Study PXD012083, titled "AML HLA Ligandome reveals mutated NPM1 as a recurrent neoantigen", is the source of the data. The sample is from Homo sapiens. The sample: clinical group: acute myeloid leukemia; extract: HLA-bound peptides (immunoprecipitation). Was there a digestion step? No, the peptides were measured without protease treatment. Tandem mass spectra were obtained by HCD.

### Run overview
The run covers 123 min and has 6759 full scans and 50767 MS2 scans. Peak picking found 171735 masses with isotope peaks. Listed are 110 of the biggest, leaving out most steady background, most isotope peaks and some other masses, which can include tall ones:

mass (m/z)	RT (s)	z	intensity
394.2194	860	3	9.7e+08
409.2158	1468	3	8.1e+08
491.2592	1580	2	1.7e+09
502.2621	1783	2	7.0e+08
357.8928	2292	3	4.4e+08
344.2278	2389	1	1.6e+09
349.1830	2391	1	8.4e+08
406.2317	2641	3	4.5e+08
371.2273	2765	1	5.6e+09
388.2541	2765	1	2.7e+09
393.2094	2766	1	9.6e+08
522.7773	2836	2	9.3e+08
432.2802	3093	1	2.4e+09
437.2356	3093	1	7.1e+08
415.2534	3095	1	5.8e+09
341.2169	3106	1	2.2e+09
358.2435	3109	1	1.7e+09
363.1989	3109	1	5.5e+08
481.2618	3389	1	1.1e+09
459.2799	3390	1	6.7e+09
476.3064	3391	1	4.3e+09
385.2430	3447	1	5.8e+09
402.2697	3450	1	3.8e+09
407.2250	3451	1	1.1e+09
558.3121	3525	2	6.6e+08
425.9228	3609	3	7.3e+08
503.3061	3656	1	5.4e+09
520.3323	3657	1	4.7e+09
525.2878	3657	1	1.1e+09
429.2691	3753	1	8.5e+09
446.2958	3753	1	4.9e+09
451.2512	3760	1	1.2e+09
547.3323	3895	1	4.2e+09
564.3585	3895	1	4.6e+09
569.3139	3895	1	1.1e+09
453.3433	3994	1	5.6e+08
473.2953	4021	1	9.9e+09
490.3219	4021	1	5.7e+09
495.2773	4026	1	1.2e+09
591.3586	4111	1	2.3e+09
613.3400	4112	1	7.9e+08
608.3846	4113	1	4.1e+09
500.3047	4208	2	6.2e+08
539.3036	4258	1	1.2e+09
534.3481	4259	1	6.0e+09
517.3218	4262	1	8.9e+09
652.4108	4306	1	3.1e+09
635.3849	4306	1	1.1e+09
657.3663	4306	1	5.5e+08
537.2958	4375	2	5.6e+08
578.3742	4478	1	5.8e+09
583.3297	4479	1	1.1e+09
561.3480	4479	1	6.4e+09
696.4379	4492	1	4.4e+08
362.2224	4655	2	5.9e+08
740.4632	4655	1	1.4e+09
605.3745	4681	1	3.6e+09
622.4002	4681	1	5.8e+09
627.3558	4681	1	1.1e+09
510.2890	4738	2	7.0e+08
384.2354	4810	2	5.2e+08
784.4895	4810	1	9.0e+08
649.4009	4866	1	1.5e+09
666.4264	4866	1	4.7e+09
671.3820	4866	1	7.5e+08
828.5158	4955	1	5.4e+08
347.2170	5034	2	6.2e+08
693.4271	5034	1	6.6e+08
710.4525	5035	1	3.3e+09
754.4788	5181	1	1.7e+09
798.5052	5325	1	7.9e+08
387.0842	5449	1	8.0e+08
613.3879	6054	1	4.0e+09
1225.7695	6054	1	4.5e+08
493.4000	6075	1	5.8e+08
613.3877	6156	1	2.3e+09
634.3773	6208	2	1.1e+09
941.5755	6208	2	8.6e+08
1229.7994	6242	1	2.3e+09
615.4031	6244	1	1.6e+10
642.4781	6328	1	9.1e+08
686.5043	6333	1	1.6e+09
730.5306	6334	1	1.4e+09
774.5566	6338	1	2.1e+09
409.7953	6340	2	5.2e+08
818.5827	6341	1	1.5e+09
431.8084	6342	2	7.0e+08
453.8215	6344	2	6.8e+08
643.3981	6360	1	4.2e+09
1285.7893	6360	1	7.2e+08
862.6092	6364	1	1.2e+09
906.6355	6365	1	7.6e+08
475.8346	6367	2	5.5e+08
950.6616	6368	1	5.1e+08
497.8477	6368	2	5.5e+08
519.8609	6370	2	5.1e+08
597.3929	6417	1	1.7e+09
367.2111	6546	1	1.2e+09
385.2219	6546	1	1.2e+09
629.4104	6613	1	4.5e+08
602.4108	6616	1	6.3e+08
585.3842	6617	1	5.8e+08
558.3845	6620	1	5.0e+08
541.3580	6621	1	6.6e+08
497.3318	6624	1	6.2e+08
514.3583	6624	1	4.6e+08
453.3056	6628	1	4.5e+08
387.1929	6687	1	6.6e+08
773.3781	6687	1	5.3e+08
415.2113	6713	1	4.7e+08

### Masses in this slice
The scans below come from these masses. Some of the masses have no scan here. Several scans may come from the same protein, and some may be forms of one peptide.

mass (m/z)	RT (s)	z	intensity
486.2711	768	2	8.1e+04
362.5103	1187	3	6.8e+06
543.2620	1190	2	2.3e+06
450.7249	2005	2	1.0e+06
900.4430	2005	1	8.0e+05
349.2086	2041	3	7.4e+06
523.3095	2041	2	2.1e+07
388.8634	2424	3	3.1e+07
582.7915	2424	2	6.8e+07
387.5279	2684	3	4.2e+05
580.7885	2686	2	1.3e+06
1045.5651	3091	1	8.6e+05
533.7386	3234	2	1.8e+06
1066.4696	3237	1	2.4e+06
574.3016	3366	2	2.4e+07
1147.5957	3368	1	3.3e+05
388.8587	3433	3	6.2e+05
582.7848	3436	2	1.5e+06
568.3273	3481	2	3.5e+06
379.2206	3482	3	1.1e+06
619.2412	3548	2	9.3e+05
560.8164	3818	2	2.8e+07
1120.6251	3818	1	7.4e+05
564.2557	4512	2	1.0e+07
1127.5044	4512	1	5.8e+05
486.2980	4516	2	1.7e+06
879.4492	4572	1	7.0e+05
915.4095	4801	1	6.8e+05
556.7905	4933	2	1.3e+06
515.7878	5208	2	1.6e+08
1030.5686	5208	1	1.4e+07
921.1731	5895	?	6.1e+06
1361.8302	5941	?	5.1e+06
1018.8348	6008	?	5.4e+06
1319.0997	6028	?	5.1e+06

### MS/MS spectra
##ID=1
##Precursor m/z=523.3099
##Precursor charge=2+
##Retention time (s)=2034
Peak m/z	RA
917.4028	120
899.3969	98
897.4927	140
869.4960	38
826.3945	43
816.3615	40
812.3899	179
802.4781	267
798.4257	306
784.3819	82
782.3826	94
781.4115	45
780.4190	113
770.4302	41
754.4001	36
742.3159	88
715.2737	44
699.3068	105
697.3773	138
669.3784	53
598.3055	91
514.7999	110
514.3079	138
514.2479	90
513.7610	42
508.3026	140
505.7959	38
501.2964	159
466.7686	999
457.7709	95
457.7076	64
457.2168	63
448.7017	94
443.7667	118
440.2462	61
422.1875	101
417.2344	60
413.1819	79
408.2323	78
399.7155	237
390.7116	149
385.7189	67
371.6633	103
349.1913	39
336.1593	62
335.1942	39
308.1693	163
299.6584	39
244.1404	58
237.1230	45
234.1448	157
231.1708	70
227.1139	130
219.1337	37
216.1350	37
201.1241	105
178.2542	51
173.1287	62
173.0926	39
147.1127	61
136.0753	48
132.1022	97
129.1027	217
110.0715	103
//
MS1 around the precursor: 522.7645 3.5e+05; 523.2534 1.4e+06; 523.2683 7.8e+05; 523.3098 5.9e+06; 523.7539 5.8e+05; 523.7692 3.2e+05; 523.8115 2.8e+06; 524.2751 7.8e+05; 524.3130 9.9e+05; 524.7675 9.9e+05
Explained peaks: 132.1022 = y1 | 231.1708 = y2 | 802.4781 = y7 | 244.1404 = b2 | 308.1693 = b5^2+ | 408.2323 = b7^2+ | 227.1139 = b2-NH3 | 598.3055 = b5-NH3 | 299.6584 = b5-NH3^2+ | 697.3773 = b6-NH3 | 349.1913 = b6-NH3^2+ | 798.4257 = b7-NH3 | 399.7155 = b7-NH3^2+ | 897.4927 = b8-NH3 | 514.3079 = prec-H2O^2+ | 514.7999 = prec-NH3^2+
Possible sequences:
1. SRSQRVTVL (95%)

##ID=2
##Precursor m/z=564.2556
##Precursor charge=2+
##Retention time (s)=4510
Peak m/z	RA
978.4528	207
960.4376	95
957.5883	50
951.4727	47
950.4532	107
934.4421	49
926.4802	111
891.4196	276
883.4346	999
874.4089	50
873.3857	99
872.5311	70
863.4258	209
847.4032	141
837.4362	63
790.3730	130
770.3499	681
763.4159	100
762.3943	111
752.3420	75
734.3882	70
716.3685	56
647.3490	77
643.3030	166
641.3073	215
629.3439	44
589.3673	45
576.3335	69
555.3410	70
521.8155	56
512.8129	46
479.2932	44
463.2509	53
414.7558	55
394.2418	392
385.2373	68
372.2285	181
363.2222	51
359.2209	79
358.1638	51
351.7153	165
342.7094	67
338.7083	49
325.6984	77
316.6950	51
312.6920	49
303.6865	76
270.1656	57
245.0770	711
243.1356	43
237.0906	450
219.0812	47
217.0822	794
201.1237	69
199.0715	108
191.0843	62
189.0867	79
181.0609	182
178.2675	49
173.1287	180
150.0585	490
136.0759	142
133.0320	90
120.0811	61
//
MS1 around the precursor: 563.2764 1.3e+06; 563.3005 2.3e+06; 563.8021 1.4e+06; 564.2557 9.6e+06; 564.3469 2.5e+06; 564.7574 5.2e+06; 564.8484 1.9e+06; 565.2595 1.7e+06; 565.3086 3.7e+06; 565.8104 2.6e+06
Explained peaks: 150.0585 = y1 | 237.0906 = y2 | 641.3073 = y5 | 770.3499 = y6 | 883.4346 = y7 | 245.0770 = b2 | 358.1638 = b3 | 643.3030 = b5 | 790.3730 = b6 | 891.4196 = b7 | 978.4528 = b8 | 219.0812 = y2-H2O | 752.3420 = y6-H2O | 960.4376 = b8-H2O | 217.0822 = a2 | 863.4258 = a7 | 950.4532 = a8 | 189.0867 = TS internal | 243.1356 = EL internal | 120.0811 = Imm-F
Possible sequences:
1. DELERFTSM (99%)

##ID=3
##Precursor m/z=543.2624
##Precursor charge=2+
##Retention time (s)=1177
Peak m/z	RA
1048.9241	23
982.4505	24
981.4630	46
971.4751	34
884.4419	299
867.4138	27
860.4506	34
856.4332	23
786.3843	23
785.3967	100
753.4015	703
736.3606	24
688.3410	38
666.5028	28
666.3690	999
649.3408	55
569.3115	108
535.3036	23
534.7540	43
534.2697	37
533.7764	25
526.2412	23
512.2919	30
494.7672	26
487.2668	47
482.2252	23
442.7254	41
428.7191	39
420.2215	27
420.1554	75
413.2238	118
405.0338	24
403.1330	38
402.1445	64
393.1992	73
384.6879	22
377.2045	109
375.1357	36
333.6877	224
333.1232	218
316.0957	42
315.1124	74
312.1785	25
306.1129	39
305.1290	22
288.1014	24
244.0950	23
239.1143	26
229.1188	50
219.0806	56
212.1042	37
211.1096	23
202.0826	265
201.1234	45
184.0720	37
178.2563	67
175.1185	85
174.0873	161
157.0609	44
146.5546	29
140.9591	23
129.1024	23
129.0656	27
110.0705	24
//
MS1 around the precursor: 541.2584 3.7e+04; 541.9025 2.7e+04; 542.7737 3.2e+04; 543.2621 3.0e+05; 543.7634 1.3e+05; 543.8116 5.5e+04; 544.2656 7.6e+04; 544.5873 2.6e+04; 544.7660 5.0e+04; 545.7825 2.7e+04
Explained peaks: 175.1185 = y1 | 312.1785 = y2 | 413.2238 = y3 | 512.2919 = y4 | 569.3115 = y5 | 666.3690 = y6 | 333.6877 = y6^2+ | 753.4015 = y7 | 377.2045 = y7^2+ | 884.4419 = y8 | 442.7254 = y8^2+ | 971.4751 = y9 | 202.0826 = b2 | 333.1232 = b3 | 420.1554 = b4 | 649.3408 = y6-NH3 | 867.4138 = y8-NH3 | 184.0720 = b2-H2O | 315.1124 = b3-H2O | 316.0957 = b3-NH3 | 402.1445 = b4-H2O | 403.1330 = b4-NH3 | 174.0873 = a2 | 305.1290 = a3 | 534.7540 = prec-NH3^2+ | 201.1234 = VT internal | 219.0806 = SM internal | 239.1143 = TH internal | 288.1014 = SMS-H2O internal | 306.1129 = SMS internal | 110.0705 = Imm-H
Possible sequences:
1. NSMSPGVTHR (99%)

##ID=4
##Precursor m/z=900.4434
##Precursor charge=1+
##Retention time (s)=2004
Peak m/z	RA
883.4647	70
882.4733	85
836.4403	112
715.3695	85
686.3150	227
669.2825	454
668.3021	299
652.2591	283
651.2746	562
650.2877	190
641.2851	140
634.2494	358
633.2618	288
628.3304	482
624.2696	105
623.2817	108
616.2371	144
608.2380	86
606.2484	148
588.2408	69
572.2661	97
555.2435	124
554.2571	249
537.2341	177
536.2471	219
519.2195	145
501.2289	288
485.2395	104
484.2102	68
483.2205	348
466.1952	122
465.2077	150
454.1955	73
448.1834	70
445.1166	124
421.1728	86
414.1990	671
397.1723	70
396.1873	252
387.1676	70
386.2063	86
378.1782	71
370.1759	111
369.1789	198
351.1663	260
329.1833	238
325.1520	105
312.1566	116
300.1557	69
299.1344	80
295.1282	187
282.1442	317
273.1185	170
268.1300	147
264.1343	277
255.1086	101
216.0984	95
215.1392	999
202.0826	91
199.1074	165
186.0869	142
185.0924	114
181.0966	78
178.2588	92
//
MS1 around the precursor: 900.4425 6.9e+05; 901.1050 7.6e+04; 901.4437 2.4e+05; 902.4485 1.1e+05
Explained peaks: 215.1392 = y2 | 329.1833 = y3 | 628.3304 = y6 | 715.3695 = y7 | 186.0869 = b2 | 273.1185 = b3 | 370.1759 = b4 | 572.2661 = b6 | 686.3150 = b7 | 454.1955 = b5-NH3 | 554.2571 = b6-H2O | 555.2435 = b6-NH3 | 668.3021 = b7-H2O | 669.2825 = b7-NH3 | 282.1442 = PTT-H2O internal | 299.1344 = NSP internal | 300.1557 = PTT internal | 414.1990 = PTTN internal
Possible sequences:
1. ANSPTTNPV (99%)

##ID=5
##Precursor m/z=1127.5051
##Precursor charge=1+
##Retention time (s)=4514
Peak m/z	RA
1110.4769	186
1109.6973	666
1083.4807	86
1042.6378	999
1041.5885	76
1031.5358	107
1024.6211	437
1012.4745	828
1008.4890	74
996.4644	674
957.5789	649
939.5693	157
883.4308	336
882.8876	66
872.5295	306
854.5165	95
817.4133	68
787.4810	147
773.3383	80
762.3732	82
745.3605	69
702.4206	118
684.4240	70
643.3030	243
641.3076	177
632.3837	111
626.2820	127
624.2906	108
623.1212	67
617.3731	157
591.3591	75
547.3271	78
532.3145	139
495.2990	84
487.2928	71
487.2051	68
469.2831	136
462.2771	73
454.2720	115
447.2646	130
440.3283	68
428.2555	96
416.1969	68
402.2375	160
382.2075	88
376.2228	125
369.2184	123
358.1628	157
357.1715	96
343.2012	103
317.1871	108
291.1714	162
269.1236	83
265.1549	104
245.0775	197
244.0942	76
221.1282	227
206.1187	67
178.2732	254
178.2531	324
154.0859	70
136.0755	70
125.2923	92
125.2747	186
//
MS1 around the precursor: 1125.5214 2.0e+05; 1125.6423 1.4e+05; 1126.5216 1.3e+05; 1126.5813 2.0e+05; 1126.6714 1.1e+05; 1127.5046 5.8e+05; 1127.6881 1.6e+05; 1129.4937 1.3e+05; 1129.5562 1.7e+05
The same neutral mass as scan 2, at another charge and at about the same time. Recurring here: scan 2's b2, b3, b5, y5 and y7.
Explained peaks: 641.3076 = y5 | 883.4308 = y7 | 1012.4745 = y8 | 245.0775 = b2 | 358.1628 = b3 | 487.2051 = b4 | 643.3030 = b5 | 624.2906 = y5-NH3 | 626.2820 = b5-NH3 | 773.3383 = b6-NH3 | 1110.4769 = prec-NH3
Possible sequences:
1. DELERFTSM (99%)

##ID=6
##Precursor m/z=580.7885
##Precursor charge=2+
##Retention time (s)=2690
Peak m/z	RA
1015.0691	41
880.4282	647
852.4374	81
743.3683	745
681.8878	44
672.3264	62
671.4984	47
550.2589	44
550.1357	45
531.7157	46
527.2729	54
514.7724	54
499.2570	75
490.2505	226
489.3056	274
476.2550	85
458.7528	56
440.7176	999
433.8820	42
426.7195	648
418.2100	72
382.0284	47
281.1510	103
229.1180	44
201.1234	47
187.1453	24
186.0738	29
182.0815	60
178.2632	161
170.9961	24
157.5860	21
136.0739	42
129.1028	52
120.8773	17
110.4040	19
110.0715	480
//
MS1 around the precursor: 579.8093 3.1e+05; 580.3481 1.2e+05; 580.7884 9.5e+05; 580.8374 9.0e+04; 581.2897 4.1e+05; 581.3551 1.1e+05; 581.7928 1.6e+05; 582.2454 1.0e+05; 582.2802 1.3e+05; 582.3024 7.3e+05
Explained peaks: 182.0815 = y1 | 281.1510 = y2 | 418.2100 = y3 | 458.7528 = y8^2+ | 672.3264 = b6 | 743.3683 = b7 | 880.4282 = b8 | 440.7176 = b8^2+ | 490.2505 = b9^2+ | 852.4374 = a8 | 110.0715 = Imm-H | 136.0739 = Imm-Y
Possible sequences:
1. DETRGIAHVY (99%)

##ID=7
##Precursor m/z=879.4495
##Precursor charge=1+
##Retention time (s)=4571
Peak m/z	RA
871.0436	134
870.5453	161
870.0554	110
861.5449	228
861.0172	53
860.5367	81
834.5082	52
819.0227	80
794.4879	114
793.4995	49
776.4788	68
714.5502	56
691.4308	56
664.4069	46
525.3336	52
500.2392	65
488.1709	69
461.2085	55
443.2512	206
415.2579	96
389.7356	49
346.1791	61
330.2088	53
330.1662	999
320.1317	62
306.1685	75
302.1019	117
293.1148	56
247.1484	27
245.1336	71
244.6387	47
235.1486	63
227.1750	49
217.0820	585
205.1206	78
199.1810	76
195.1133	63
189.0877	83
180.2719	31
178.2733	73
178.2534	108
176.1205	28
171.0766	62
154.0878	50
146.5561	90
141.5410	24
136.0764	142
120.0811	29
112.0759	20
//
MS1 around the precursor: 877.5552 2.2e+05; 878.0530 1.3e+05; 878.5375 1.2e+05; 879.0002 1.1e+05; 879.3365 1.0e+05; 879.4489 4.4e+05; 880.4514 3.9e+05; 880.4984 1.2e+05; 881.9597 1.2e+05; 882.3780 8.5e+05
Explained peaks: 205.1206 = y2 | 306.1685 = y3 | 217.0820 = b2 | 330.1662 = b3 | 443.2512 = b4 | 189.0877 = a2 | 415.2579 = a4 | 346.1791 = IMT internal
Possible sequences:
1. SELIMTSV (95%)

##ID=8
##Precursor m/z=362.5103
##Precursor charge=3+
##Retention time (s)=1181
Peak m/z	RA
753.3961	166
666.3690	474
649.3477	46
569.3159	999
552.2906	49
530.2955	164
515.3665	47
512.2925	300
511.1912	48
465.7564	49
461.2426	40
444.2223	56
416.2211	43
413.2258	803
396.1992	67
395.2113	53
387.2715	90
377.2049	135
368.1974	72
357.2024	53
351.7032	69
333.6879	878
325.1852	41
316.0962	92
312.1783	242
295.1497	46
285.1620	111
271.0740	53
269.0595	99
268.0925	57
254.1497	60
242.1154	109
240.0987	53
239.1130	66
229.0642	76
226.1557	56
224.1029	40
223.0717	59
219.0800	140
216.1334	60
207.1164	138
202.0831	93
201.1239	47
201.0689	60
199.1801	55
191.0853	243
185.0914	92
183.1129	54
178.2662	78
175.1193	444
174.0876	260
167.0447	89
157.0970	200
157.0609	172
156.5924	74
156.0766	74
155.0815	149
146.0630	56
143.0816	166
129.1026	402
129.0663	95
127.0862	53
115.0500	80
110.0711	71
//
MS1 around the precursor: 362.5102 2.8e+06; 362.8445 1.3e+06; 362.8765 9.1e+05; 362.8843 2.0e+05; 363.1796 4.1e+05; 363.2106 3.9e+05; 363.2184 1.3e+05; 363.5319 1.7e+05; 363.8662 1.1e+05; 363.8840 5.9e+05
The same neutral mass as scan 3, in a different charge state and at about the same time. Shared peaks include that scan's y2, y3, y4, y5, y6, y6^2+, y7 and y7^2+.
Explained peaks: 175.1193 = y1 | 312.1783 = y2 | 156.5924 = y2^2+ | 413.2258 = y3 | 207.1164 = y3^2+ | 512.2925 = y4 | 569.3159 = y5 | 285.1620 = y5^2+ | 666.3690 = y6 | 333.6879 = y6^2+ | 753.3961 = y7 | 377.2049 = y7^2+ | 202.0831 = b2 | 295.1497 = y2-NH3 | 395.2113 = y3-H2O | 396.1992 = y3-NH3 | 552.2906 = y5-NH3 | 649.3477 = y6-NH3 | 368.1974 = y7-H2O^2+ | 316.0962 = b3-NH3 | 174.0876 = a2 | 127.0862 = PG-CO internal | 129.1026 = GV-CO internal | 155.0815 = PG internal | 157.0970 = GV internal | 183.1129 = VT-H2O internal | 185.0914 = SP internal | 191.0853 = SM-CO internal | 201.0689 = SM-H2O internal | 201.1239 = VT internal | 219.0800 = SM internal | 224.1029 = SPG-H2O internal | 239.1130 = TH internal | 242.1154 = SPG internal | 254.1497 = PGV internal | 110.0711 = Imm-H
Possible sequences:
1. NSMSPGVTHR (99%)

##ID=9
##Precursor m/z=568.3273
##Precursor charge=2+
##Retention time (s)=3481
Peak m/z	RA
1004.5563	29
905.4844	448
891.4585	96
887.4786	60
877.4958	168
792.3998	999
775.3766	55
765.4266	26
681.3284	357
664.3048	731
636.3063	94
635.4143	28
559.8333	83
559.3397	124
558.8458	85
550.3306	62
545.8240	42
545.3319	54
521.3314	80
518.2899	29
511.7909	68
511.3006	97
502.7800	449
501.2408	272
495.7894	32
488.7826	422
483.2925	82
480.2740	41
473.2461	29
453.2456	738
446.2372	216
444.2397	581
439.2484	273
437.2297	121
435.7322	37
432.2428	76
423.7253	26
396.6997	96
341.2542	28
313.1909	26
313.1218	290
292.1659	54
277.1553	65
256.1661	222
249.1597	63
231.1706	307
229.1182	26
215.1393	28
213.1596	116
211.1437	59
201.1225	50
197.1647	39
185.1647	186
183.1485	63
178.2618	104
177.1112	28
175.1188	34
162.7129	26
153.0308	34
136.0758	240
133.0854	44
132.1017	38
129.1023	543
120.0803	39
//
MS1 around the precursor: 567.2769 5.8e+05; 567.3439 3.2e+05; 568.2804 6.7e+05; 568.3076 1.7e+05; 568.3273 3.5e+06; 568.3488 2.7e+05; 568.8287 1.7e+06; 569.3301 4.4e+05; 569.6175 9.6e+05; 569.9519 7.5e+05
Explained peaks: 132.1017 = y1 | 231.1706 = y2 | 635.4143 = y5 | 501.2408 = b4 | 664.3048 = b5 | 792.3998 = b6 | 396.6997 = b6^2+ | 905.4844 = b7 | 453.2456 = b7^2+ | 1004.5563 = b8 | 502.7800 = b8^2+ | 213.1596 = y2-H2O | 775.3766 = b6-NH3 | 887.4786 = b7-H2O | 444.2397 = b7-H2O^2+ | 473.2461 = a4 | 636.3063 = a5 | 292.1659 = YK internal | 341.2542 = KIV internal | 136.0758 = Imm-Y
Possible sequences:
1. RSQEYKIVL (95%)

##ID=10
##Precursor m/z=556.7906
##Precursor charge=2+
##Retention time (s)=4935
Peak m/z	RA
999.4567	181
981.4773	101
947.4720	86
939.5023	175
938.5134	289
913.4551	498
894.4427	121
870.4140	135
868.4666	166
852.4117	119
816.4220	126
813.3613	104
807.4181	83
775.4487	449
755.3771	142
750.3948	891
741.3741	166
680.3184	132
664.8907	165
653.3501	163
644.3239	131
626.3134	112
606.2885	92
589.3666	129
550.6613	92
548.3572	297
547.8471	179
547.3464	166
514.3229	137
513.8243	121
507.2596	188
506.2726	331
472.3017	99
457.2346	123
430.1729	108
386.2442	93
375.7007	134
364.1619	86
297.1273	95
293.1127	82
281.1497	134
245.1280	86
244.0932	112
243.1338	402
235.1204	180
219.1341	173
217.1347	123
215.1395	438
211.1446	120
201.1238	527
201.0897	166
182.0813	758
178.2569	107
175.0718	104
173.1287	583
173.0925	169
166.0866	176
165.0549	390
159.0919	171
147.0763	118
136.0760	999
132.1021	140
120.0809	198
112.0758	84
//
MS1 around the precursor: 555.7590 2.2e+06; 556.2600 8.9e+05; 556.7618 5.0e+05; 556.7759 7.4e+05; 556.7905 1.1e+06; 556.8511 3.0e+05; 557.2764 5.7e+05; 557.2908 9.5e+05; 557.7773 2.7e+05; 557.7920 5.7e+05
Explained peaks: 132.1021 = y1 | 219.1341 = y2 | 589.3666 = y5 | 775.4487 = y6 | 938.5134 = y7 | 175.0718 = b2 | 680.3184 = b5 | 894.4427 = b7 | 981.4773 = b8 | 201.1238 = y2-H2O | 147.0763 = a2 | 136.0760 = Imm-Y | 159.0919 = Imm-W
Possible sequences:
1. SSYWRITSI (99%)

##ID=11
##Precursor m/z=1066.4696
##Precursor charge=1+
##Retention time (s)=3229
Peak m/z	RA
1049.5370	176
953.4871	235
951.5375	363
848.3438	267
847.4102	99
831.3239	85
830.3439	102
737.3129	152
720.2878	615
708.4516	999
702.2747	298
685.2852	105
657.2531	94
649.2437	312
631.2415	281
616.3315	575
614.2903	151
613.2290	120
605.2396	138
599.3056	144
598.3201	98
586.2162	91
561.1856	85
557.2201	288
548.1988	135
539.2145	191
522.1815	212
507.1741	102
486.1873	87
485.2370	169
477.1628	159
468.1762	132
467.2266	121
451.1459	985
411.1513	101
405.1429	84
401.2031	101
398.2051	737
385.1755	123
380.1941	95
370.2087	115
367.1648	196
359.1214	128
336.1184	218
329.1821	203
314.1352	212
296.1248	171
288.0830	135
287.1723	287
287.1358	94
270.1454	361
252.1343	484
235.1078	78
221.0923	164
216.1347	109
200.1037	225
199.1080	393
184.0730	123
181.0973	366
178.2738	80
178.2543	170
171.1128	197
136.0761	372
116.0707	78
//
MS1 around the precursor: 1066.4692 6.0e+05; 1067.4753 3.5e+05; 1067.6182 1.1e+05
Explained peaks: 616.3315 = y6 | 221.0923 = b2 | 336.1184 = b3 | 451.1459 = b4 | 548.1988 = b5 | 649.2437 = b6 | 720.2878 = b7 | 848.3438 = b8 | 329.1821 = y3-H2O | 598.3201 = y6-H2O | 599.3056 = y6-NH3 | 631.2415 = b6-H2O | 702.2747 = b7-H2O | 831.3239 = b8-NH3 | 252.1343 = PTA-H2O internal | 270.1454 = PTA internal | 287.1358 = AQS internal | 288.0830 = GDD internal | 296.1248 = DPT-H2O internal | 314.1352 = DPT internal | 398.2051 = PTAQ internal | 485.2370 = PTAQS internal | 136.0761 = Imm-Y
Possible sequences:
1. YGDDPTAQSL (99%)

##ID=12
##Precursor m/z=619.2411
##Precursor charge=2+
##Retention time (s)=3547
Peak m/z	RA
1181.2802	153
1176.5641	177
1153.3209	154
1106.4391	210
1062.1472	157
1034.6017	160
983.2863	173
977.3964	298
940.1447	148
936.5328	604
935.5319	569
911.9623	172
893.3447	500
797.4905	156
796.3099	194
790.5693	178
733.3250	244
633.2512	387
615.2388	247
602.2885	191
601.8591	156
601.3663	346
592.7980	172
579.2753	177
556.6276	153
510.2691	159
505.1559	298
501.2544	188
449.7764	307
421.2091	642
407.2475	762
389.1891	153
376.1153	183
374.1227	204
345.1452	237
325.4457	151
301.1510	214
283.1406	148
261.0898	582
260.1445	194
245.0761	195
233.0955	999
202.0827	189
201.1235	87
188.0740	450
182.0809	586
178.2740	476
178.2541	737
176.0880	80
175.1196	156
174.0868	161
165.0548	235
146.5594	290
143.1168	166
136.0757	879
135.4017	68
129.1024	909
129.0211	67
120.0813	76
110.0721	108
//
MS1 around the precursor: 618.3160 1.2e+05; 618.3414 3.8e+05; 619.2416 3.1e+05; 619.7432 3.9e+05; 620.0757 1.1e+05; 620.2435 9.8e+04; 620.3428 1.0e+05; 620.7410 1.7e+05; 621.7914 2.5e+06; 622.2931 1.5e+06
Explained peaks: 182.0809 = y1 | 345.1452 = y2 | 602.2885 = y4 | 733.3250 = y5 | 977.3964 = y7 | 1106.4391 = y8 | 261.0898 = b2 | 376.1153 = b3 | 505.1559 = b4 | 893.3447 = b7 | 233.0955 = a2 | 374.1227 = EDE internal | 389.1891 = EMK internal | 421.2091 = KEY internal | 136.0757 = Imm-Y
Possible sequences:
1. MEDEMKEYY (99%)

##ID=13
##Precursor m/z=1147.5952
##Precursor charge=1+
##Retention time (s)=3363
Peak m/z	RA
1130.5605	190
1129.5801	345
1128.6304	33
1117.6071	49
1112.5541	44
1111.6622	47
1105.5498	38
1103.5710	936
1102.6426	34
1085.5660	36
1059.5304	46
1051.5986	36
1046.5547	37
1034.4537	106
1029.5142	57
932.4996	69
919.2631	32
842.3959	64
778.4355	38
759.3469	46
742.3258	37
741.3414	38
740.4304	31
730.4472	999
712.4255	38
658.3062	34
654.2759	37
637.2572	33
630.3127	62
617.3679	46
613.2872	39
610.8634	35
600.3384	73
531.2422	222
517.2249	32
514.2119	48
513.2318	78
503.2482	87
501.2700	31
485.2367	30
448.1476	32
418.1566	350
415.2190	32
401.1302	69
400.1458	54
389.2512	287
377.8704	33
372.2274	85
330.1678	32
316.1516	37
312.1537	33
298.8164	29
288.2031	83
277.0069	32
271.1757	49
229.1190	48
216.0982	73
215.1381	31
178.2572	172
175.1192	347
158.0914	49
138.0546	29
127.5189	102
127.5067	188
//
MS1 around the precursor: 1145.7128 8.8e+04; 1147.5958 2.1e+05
Explained peaks: 175.1192 = y1 | 288.2031 = y2 | 389.2512 = y3 | 617.3679 = y5 | 730.4472 = y6 | 932.4996 = y8 | 1046.5547 = y9 | 216.0982 = b2 | 418.1566 = b4 | 531.2422 = b5 | 630.3127 = b6 | 759.3469 = b7 | 600.3384 = y5-NH3 | 1029.5142 = y9-NH3 | 513.2318 = b5-H2O | 514.2119 = b5-NH3 | 613.2872 = b6-NH3 | 741.3414 = b7-H2O | 742.3258 = b7-NH3 | 842.3959 = b8-H2O | 503.2482 = a5 | 1129.5801 = prec-H2O | 1130.5605 = prec-NH3 | 215.1381 = TL internal | 229.1190 = DI internal | 312.1537 = VET-H2O internal | 316.1516 = SDI internal | 330.1678 = VET internal | 415.2190 = SDIV internal
Possible sequences:
1. TNSDIVETLR (99%)

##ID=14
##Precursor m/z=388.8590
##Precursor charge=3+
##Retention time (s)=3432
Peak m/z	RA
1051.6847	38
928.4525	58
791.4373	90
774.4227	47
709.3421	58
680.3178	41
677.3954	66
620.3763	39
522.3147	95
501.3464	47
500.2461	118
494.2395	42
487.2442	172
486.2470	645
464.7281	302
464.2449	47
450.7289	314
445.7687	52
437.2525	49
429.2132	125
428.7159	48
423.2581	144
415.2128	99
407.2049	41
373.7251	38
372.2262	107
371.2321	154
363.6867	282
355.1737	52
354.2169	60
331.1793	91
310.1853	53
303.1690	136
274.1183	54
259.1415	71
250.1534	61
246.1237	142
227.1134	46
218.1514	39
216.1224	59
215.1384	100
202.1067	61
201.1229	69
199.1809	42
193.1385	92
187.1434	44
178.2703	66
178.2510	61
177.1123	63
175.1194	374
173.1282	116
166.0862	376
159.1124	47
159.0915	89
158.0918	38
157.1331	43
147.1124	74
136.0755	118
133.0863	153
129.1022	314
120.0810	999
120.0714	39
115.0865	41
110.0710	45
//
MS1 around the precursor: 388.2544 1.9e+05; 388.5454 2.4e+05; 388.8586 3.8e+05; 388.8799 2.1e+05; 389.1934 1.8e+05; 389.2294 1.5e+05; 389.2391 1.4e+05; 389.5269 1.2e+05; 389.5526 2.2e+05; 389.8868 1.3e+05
Explained peaks: 166.0862 = y1 | 407.2049 = b3 | 363.6867 = b5^2+ | 429.2132 = b6^2+ | 928.4525 = b7 | 464.7281 = b7^2+ | 500.2461 = b8^2+ | 227.1134 = b2-NH3 | 709.3421 = b5-NH3 | 355.1737 = b5-NH3^2+ | 120.0810 = Imm-F | 136.0755 = Imm-Y
Possible sequences:
1. SRYYRMAAF (99%)

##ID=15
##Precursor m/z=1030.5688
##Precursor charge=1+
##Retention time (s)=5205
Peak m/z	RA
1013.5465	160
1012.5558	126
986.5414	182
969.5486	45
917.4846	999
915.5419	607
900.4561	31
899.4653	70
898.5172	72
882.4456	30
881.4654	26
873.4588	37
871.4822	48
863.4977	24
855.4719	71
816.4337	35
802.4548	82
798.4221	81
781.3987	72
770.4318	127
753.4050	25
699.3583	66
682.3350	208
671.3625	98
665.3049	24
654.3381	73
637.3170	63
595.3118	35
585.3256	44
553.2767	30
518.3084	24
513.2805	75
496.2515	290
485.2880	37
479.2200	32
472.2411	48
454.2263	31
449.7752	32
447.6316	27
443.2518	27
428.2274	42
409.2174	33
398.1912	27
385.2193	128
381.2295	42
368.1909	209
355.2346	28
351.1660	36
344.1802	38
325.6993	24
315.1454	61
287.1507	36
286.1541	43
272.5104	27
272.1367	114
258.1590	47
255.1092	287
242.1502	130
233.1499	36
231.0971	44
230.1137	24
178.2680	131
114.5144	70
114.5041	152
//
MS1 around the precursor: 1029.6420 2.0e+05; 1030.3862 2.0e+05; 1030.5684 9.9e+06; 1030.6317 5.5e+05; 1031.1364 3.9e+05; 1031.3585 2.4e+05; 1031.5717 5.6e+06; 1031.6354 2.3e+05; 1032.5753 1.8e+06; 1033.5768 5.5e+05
Explained peaks: 233.1499 = y2 | 915.5419 = y7 | 272.1367 = b2 | 385.2193 = b3 | 513.2805 = b4 | 699.3583 = b5 | 798.4221 = b6 | 899.4653 = b7 | 898.5172 = y7-NH3 | 496.2515 = b4-NH3 | 682.3350 = b5-NH3 | 781.3987 = b6-NH3 | 881.4654 = b7-H2O | 882.4456 = b7-NH3 | 671.3625 = a5 | 770.4318 = a6 | 871.4822 = a7 | 1012.5558 = prec-H2O | 1013.5465 = prec-NH3 | 428.2274 = LQW internal
Possible sequences:
1. DRLQWVTI (99%)

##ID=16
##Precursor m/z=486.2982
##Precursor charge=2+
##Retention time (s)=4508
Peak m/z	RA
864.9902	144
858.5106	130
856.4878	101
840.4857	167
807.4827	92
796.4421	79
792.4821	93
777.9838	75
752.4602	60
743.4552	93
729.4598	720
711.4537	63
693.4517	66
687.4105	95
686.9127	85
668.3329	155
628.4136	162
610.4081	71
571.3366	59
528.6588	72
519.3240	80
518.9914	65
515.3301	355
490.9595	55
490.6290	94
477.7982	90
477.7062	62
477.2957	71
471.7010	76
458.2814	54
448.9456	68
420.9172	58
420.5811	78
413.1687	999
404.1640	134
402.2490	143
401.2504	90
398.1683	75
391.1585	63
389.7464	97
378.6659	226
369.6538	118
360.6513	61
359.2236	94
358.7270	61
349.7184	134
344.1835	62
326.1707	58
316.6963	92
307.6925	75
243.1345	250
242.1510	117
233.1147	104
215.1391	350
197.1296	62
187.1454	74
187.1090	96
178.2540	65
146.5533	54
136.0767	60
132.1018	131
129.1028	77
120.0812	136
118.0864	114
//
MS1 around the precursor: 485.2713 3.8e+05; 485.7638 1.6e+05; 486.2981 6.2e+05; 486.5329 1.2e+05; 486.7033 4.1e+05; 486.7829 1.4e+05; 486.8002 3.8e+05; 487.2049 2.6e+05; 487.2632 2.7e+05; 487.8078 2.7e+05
Explained peaks: 132.1018 = y1 | 402.2490 = y3 | 515.3301 = y4 | 628.4136 = y5 | 729.4598 = y6 | 858.5106 = y7 | 243.1345 = b2 | 344.1835 = b3 | 840.4857 = b7 | 711.4537 = y6-H2O | 326.1707 = b3-H2O | 215.1391 = a2 | 477.2957 = prec-H2O^2+
Possible sequences:
1. LETLLRNI (45%)
2. LETIINRL (40%)

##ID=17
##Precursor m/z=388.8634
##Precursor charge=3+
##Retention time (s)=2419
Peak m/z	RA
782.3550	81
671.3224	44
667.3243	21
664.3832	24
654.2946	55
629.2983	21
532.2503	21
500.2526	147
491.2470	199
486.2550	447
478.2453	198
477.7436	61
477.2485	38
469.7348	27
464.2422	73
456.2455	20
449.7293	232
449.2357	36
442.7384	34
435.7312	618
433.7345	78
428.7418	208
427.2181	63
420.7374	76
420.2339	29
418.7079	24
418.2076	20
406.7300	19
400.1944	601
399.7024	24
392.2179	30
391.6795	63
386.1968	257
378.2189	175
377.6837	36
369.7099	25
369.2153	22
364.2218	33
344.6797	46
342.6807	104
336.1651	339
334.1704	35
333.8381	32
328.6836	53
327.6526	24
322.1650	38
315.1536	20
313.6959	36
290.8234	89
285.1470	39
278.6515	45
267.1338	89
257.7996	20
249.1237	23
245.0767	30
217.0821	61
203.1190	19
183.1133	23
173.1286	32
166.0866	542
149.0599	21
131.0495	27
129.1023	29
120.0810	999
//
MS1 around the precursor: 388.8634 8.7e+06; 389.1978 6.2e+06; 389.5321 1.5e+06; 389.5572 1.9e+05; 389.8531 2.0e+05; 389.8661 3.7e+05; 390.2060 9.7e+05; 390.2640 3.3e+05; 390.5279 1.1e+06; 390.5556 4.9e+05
Explained peaks: 166.0866 = y1 | 267.1338 = y2 | 245.0767 = b2 | 671.3224 = b5 | 336.1651 = b5^2+ | 400.1944 = b6^2+ | 449.7293 = b7^2+ | 500.2526 = b8^2+ | 249.1237 = y2-H2O | 654.2946 = b5-NH3 | 327.6526 = b5-NH3^2+ | 782.3550 = b6-NH3 | 391.6795 = b6-NH3^2+ | 491.2470 = b8-H2O^2+ | 217.0821 = a2 | 120.0810 = Imm-F
Possible sequences:
1. DERNRQVTF (99%)

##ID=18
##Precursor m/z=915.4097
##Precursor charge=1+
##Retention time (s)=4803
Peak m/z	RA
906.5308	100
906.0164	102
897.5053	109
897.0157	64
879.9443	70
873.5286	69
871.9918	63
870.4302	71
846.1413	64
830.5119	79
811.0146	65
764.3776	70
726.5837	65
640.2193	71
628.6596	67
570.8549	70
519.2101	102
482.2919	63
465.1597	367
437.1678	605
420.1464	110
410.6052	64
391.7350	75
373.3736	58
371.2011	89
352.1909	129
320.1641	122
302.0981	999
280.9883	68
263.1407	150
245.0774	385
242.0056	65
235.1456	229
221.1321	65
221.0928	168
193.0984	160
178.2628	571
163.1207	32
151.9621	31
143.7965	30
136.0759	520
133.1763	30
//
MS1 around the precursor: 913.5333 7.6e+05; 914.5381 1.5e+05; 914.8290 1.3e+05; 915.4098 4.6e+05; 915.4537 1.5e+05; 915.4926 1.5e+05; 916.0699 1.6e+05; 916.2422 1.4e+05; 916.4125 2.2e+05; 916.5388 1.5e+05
Explained peaks: 352.1909 = y3 | 245.0774 = b2 | 302.0981 = b3 | 465.1597 = b4 | 437.1678 = a4 | 136.0759 = Imm-Y
Possible sequences:
1. DEGYVYGL (80%)

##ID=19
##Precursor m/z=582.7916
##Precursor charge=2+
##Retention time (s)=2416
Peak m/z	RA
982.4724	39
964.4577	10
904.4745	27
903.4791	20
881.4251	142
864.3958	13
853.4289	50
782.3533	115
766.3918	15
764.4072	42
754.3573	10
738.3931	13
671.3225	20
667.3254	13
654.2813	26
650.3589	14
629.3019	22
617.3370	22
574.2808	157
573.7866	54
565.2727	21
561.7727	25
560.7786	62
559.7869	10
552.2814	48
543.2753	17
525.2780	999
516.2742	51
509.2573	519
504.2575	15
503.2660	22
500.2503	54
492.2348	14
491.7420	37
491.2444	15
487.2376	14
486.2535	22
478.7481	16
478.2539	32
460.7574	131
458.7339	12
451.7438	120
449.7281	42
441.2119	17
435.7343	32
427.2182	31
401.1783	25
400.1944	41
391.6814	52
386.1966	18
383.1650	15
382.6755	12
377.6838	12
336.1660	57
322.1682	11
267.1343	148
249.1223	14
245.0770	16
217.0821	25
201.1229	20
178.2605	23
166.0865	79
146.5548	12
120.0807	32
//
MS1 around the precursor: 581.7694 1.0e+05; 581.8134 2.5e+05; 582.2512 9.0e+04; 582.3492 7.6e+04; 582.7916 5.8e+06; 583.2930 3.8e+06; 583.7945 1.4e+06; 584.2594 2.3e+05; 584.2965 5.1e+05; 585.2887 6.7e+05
Same neutral mass as scan 17, at another charge and at about the same time. Shared peaks include scan 17's b2, b5, b5^2+, b6^2+, b7^2+, b8^2+, y1 and y2.
Explained peaks: 166.0865 = y1 | 267.1343 = y2 | 650.3589 = y5 | 764.4072 = y6 | 460.7574 = y7^2+ | 525.2780 = y8^2+ | 245.0770 = b2 | 401.1783 = b3 | 671.3225 = b5 | 336.1660 = b5^2+ | 400.1944 = b6^2+ | 449.7281 = b7^2+ | 500.2503 = b8^2+ | 249.1223 = y2-H2O | 903.4791 = y7-NH3 | 516.2742 = y8-H2O^2+ | 383.1650 = b3-H2O | 782.3533 = b6-NH3 | 391.6814 = b6-NH3^2+ | 881.4251 = b7-NH3 | 441.2119 = b7-NH3^2+ | 982.4724 = b8-NH3 | 491.2444 = b8-H2O^2+ | 491.7420 = b8-NH3^2+ | 217.0821 = a2 | 573.7866 = prec-H2O^2+ | 574.2808 = prec-NH3^2+ | 201.1229 = VT internal | 120.0807 = Imm-F
Possible sequences:
1. DERNRQVTF (99%)

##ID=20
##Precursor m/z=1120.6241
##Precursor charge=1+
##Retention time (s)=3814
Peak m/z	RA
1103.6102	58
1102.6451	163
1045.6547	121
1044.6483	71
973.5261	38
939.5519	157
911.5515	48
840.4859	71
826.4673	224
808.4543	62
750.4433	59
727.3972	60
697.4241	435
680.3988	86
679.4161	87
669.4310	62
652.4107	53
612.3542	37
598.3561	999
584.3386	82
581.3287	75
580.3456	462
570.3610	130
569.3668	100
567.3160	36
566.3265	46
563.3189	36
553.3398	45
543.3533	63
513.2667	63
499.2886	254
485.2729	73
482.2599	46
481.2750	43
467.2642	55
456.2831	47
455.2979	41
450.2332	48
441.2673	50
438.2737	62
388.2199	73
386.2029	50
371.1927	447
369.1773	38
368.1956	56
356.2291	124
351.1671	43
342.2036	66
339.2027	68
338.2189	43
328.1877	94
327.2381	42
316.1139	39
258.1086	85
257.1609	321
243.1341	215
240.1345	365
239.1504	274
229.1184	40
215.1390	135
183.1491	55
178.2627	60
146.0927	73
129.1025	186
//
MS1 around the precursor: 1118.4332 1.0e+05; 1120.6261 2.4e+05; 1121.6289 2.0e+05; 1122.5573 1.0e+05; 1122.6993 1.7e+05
Explained peaks: 750.4433 = y6 | 243.1341 = b2 | 371.1927 = b3 | 499.2886 = b4 | 598.3561 = b5 | 697.4241 = b6 | 826.4673 = b7 | 939.5519 = b8 | 481.2750 = b4-H2O | 482.2599 = b4-NH3 | 580.3456 = b5-H2O | 581.3287 = b5-NH3 | 679.4161 = b6-H2O | 680.3988 = b6-NH3 | 808.4543 = b7-H2O | 215.1390 = a2 | 570.3610 = a5 | 669.4310 = a6 | 911.5515 = a8 | 229.1184 = VE internal | 257.1609 = QK internal | 258.1086 = EQ internal | 327.2381 = KVV internal | 328.1877 = VVE internal | 342.2036 = VEL internal | 356.2291 = QKV internal | 368.1956 = EQK-H2O internal | 386.2029 = EQK internal | 455.2979 = QKVV internal | 456.2831 = KVVE internal | 485.2729 = EQKV internal
Possible sequences:
1. LEQKVVELY (99%)

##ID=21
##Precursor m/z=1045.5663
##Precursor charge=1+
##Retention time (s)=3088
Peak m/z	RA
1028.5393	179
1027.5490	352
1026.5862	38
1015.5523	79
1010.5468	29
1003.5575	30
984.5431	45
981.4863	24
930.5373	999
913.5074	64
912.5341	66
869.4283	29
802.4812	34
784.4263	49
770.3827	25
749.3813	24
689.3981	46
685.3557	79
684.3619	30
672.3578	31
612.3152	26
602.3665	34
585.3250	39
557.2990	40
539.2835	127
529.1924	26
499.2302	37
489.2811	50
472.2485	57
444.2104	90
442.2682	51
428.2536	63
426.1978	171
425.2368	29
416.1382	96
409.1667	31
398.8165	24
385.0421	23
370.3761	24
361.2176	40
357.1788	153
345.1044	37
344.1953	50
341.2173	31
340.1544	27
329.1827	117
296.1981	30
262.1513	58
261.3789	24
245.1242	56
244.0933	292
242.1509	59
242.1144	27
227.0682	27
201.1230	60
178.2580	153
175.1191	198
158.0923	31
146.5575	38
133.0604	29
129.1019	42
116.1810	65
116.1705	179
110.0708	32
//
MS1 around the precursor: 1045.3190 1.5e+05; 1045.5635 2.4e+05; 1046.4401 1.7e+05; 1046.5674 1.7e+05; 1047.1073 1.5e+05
Explained peaks: 175.1191 = y1 | 262.1513 = y2 | 361.2176 = y3 | 489.2811 = y4 | 602.3665 = y5 | 689.3981 = y6 | 802.4812 = y7 | 930.5373 = y8 | 244.0933 = b2 | 357.1788 = b3 | 444.2104 = b4 | 557.2990 = b5 | 685.3557 = b6 | 784.4263 = b7 | 472.2485 = y4-NH3 | 912.5341 = y8-H2O | 913.5074 = y8-NH3 | 426.1978 = b4-H2O | 539.2835 = b5-H2O | 329.1827 = a3 | 1027.5490 = prec-H2O | 1028.5393 = prec-NH3 | 201.1230 = IS internal | 242.1509 = QI internal | 341.2173 = LQV internal | 428.2536 = SLQV internal | 442.2682 = QISL internal
Possible sequences:
1. DQISLQVSR (99%)

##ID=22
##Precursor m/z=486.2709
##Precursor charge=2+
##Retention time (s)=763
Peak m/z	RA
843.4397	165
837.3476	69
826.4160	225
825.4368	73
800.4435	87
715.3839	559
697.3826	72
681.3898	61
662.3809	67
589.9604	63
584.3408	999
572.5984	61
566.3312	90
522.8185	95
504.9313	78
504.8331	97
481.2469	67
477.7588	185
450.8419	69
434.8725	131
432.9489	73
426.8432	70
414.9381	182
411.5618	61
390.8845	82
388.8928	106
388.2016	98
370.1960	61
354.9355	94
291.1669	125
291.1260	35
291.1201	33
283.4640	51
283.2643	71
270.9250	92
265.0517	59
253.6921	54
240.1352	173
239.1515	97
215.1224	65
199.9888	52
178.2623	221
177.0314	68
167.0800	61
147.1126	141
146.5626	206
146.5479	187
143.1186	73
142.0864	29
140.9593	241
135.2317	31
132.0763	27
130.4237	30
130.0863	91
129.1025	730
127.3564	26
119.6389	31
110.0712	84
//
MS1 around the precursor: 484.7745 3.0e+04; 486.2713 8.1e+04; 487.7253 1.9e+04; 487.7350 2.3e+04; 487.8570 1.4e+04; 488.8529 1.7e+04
Explained peaks: 147.1126 = y1 | 291.1669 = y3 | 584.3408 = y6 | 715.3839 = y7 | 843.4397 = y8 | 388.2016 = b3 | 825.4368 = b8 | 129.1025 = y1-H2O | 130.0863 = y1-NH3 | 566.3312 = y6-H2O | 826.4160 = y8-NH3 | 239.1515 = b2-H2O | 240.1352 = b2-NH3 | 477.7588 = prec-NH3^2+
Possible sequences:
1. KQMPPVGSK (99%)

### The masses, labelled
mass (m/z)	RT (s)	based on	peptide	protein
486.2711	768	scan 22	KQMPPVGSK	CENPC
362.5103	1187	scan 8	NSMSPGVTHR	MEF2C
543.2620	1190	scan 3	NSMSPGVTHR	MEF2C
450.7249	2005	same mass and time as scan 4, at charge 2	ANSPTTNPV	CGREF1
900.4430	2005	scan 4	ANSPTTNPV	CGREF1
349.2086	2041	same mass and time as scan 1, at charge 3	SRSQRVTVL	TASL
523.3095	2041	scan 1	SRSQRVTVL	TASL
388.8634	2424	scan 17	DERNRQVTF	MEF2C (or a close relative)
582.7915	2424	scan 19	DERNRQVTF	MEF2C (or a close relative)
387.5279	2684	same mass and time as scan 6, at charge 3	DETRGIAHVY	TDRD7
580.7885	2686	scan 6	DETRGIAHVY	TDRD7
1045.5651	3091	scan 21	DQISLQVSR	TASL
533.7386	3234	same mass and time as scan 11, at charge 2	YGDDPTAQSL	DIAPH1
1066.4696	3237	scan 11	YGDDPTAQSL	DIAPH1
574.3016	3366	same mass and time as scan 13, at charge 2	TNSDIVETLR	MEF2C
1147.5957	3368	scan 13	TNSDIVETLR	MEF2C
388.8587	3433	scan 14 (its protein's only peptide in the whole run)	SRYYRMAAF	SLC27A1 (rests on one peptide)
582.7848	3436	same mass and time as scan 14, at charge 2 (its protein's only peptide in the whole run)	SRYYRMAAF	SLC27A1 (rests on one peptide)
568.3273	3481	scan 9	RSQEYKIVL	SNX17
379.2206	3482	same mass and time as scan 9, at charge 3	RSQEYKIVL	SNX17
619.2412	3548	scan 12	MEDEMKEYY	TDRD7
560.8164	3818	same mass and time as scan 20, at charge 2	LEQKVVELY	TASL
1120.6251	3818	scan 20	LEQKVVELY	TASL
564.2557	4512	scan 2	DELERFTSM	DIAPH1
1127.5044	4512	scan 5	DELERFTSM	DIAPH1
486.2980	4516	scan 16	LETLLRNI (only a guess)	-
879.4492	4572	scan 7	SELIMTSV	TASL
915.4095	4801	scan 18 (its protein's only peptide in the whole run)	DEGYVYGL (uncertain)	IPMK, if the peptide is right (rests on one peptide)
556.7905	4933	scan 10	SSYWRITSI	TASL
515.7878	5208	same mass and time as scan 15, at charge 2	DRLQWVTI	SNX17
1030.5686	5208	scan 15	DRLQWVTI	SNX17
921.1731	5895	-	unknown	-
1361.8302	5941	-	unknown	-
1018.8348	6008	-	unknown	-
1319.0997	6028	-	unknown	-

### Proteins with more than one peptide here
- Scans 1, 7, 10, 20 and 21: 5 peptides of TLR adapter interacting with SLC15A4 on the lysosome (TASL, Q9HAI6). These scans cover residues 76-84, 185-193, 214-222 and 242-258 of its 301 residues.
- Scans 2, 5 and 11: 2 peptides of Protein diaphanous homolog 1 (DIAPH1, O60610). These scans cover residues 47-55 and 75-84 of its 1272 residues.
- Scans 3, 8, 13, 17 and 19: 3 peptides of Myocyte-specific enhancer factor 2C (MEF2C, Q06413). These scans cover residues 13-21, 80-89 and 180-189 of its 473 residues. 1 of the peptides could also come from a close relative.
- Scans 6 and 12: 2 peptides of Tudor domain-containing protein 7 (TDRD7, Q8NHU6). These scans cover residues 494-502 and 809-818 of its 1098 residues.
- Scans 9 and 15: 2 peptides of Sorting nexin-17 (SNX17, Q15036). These scans cover residues 193-201 and 357-364 of its 470 residues.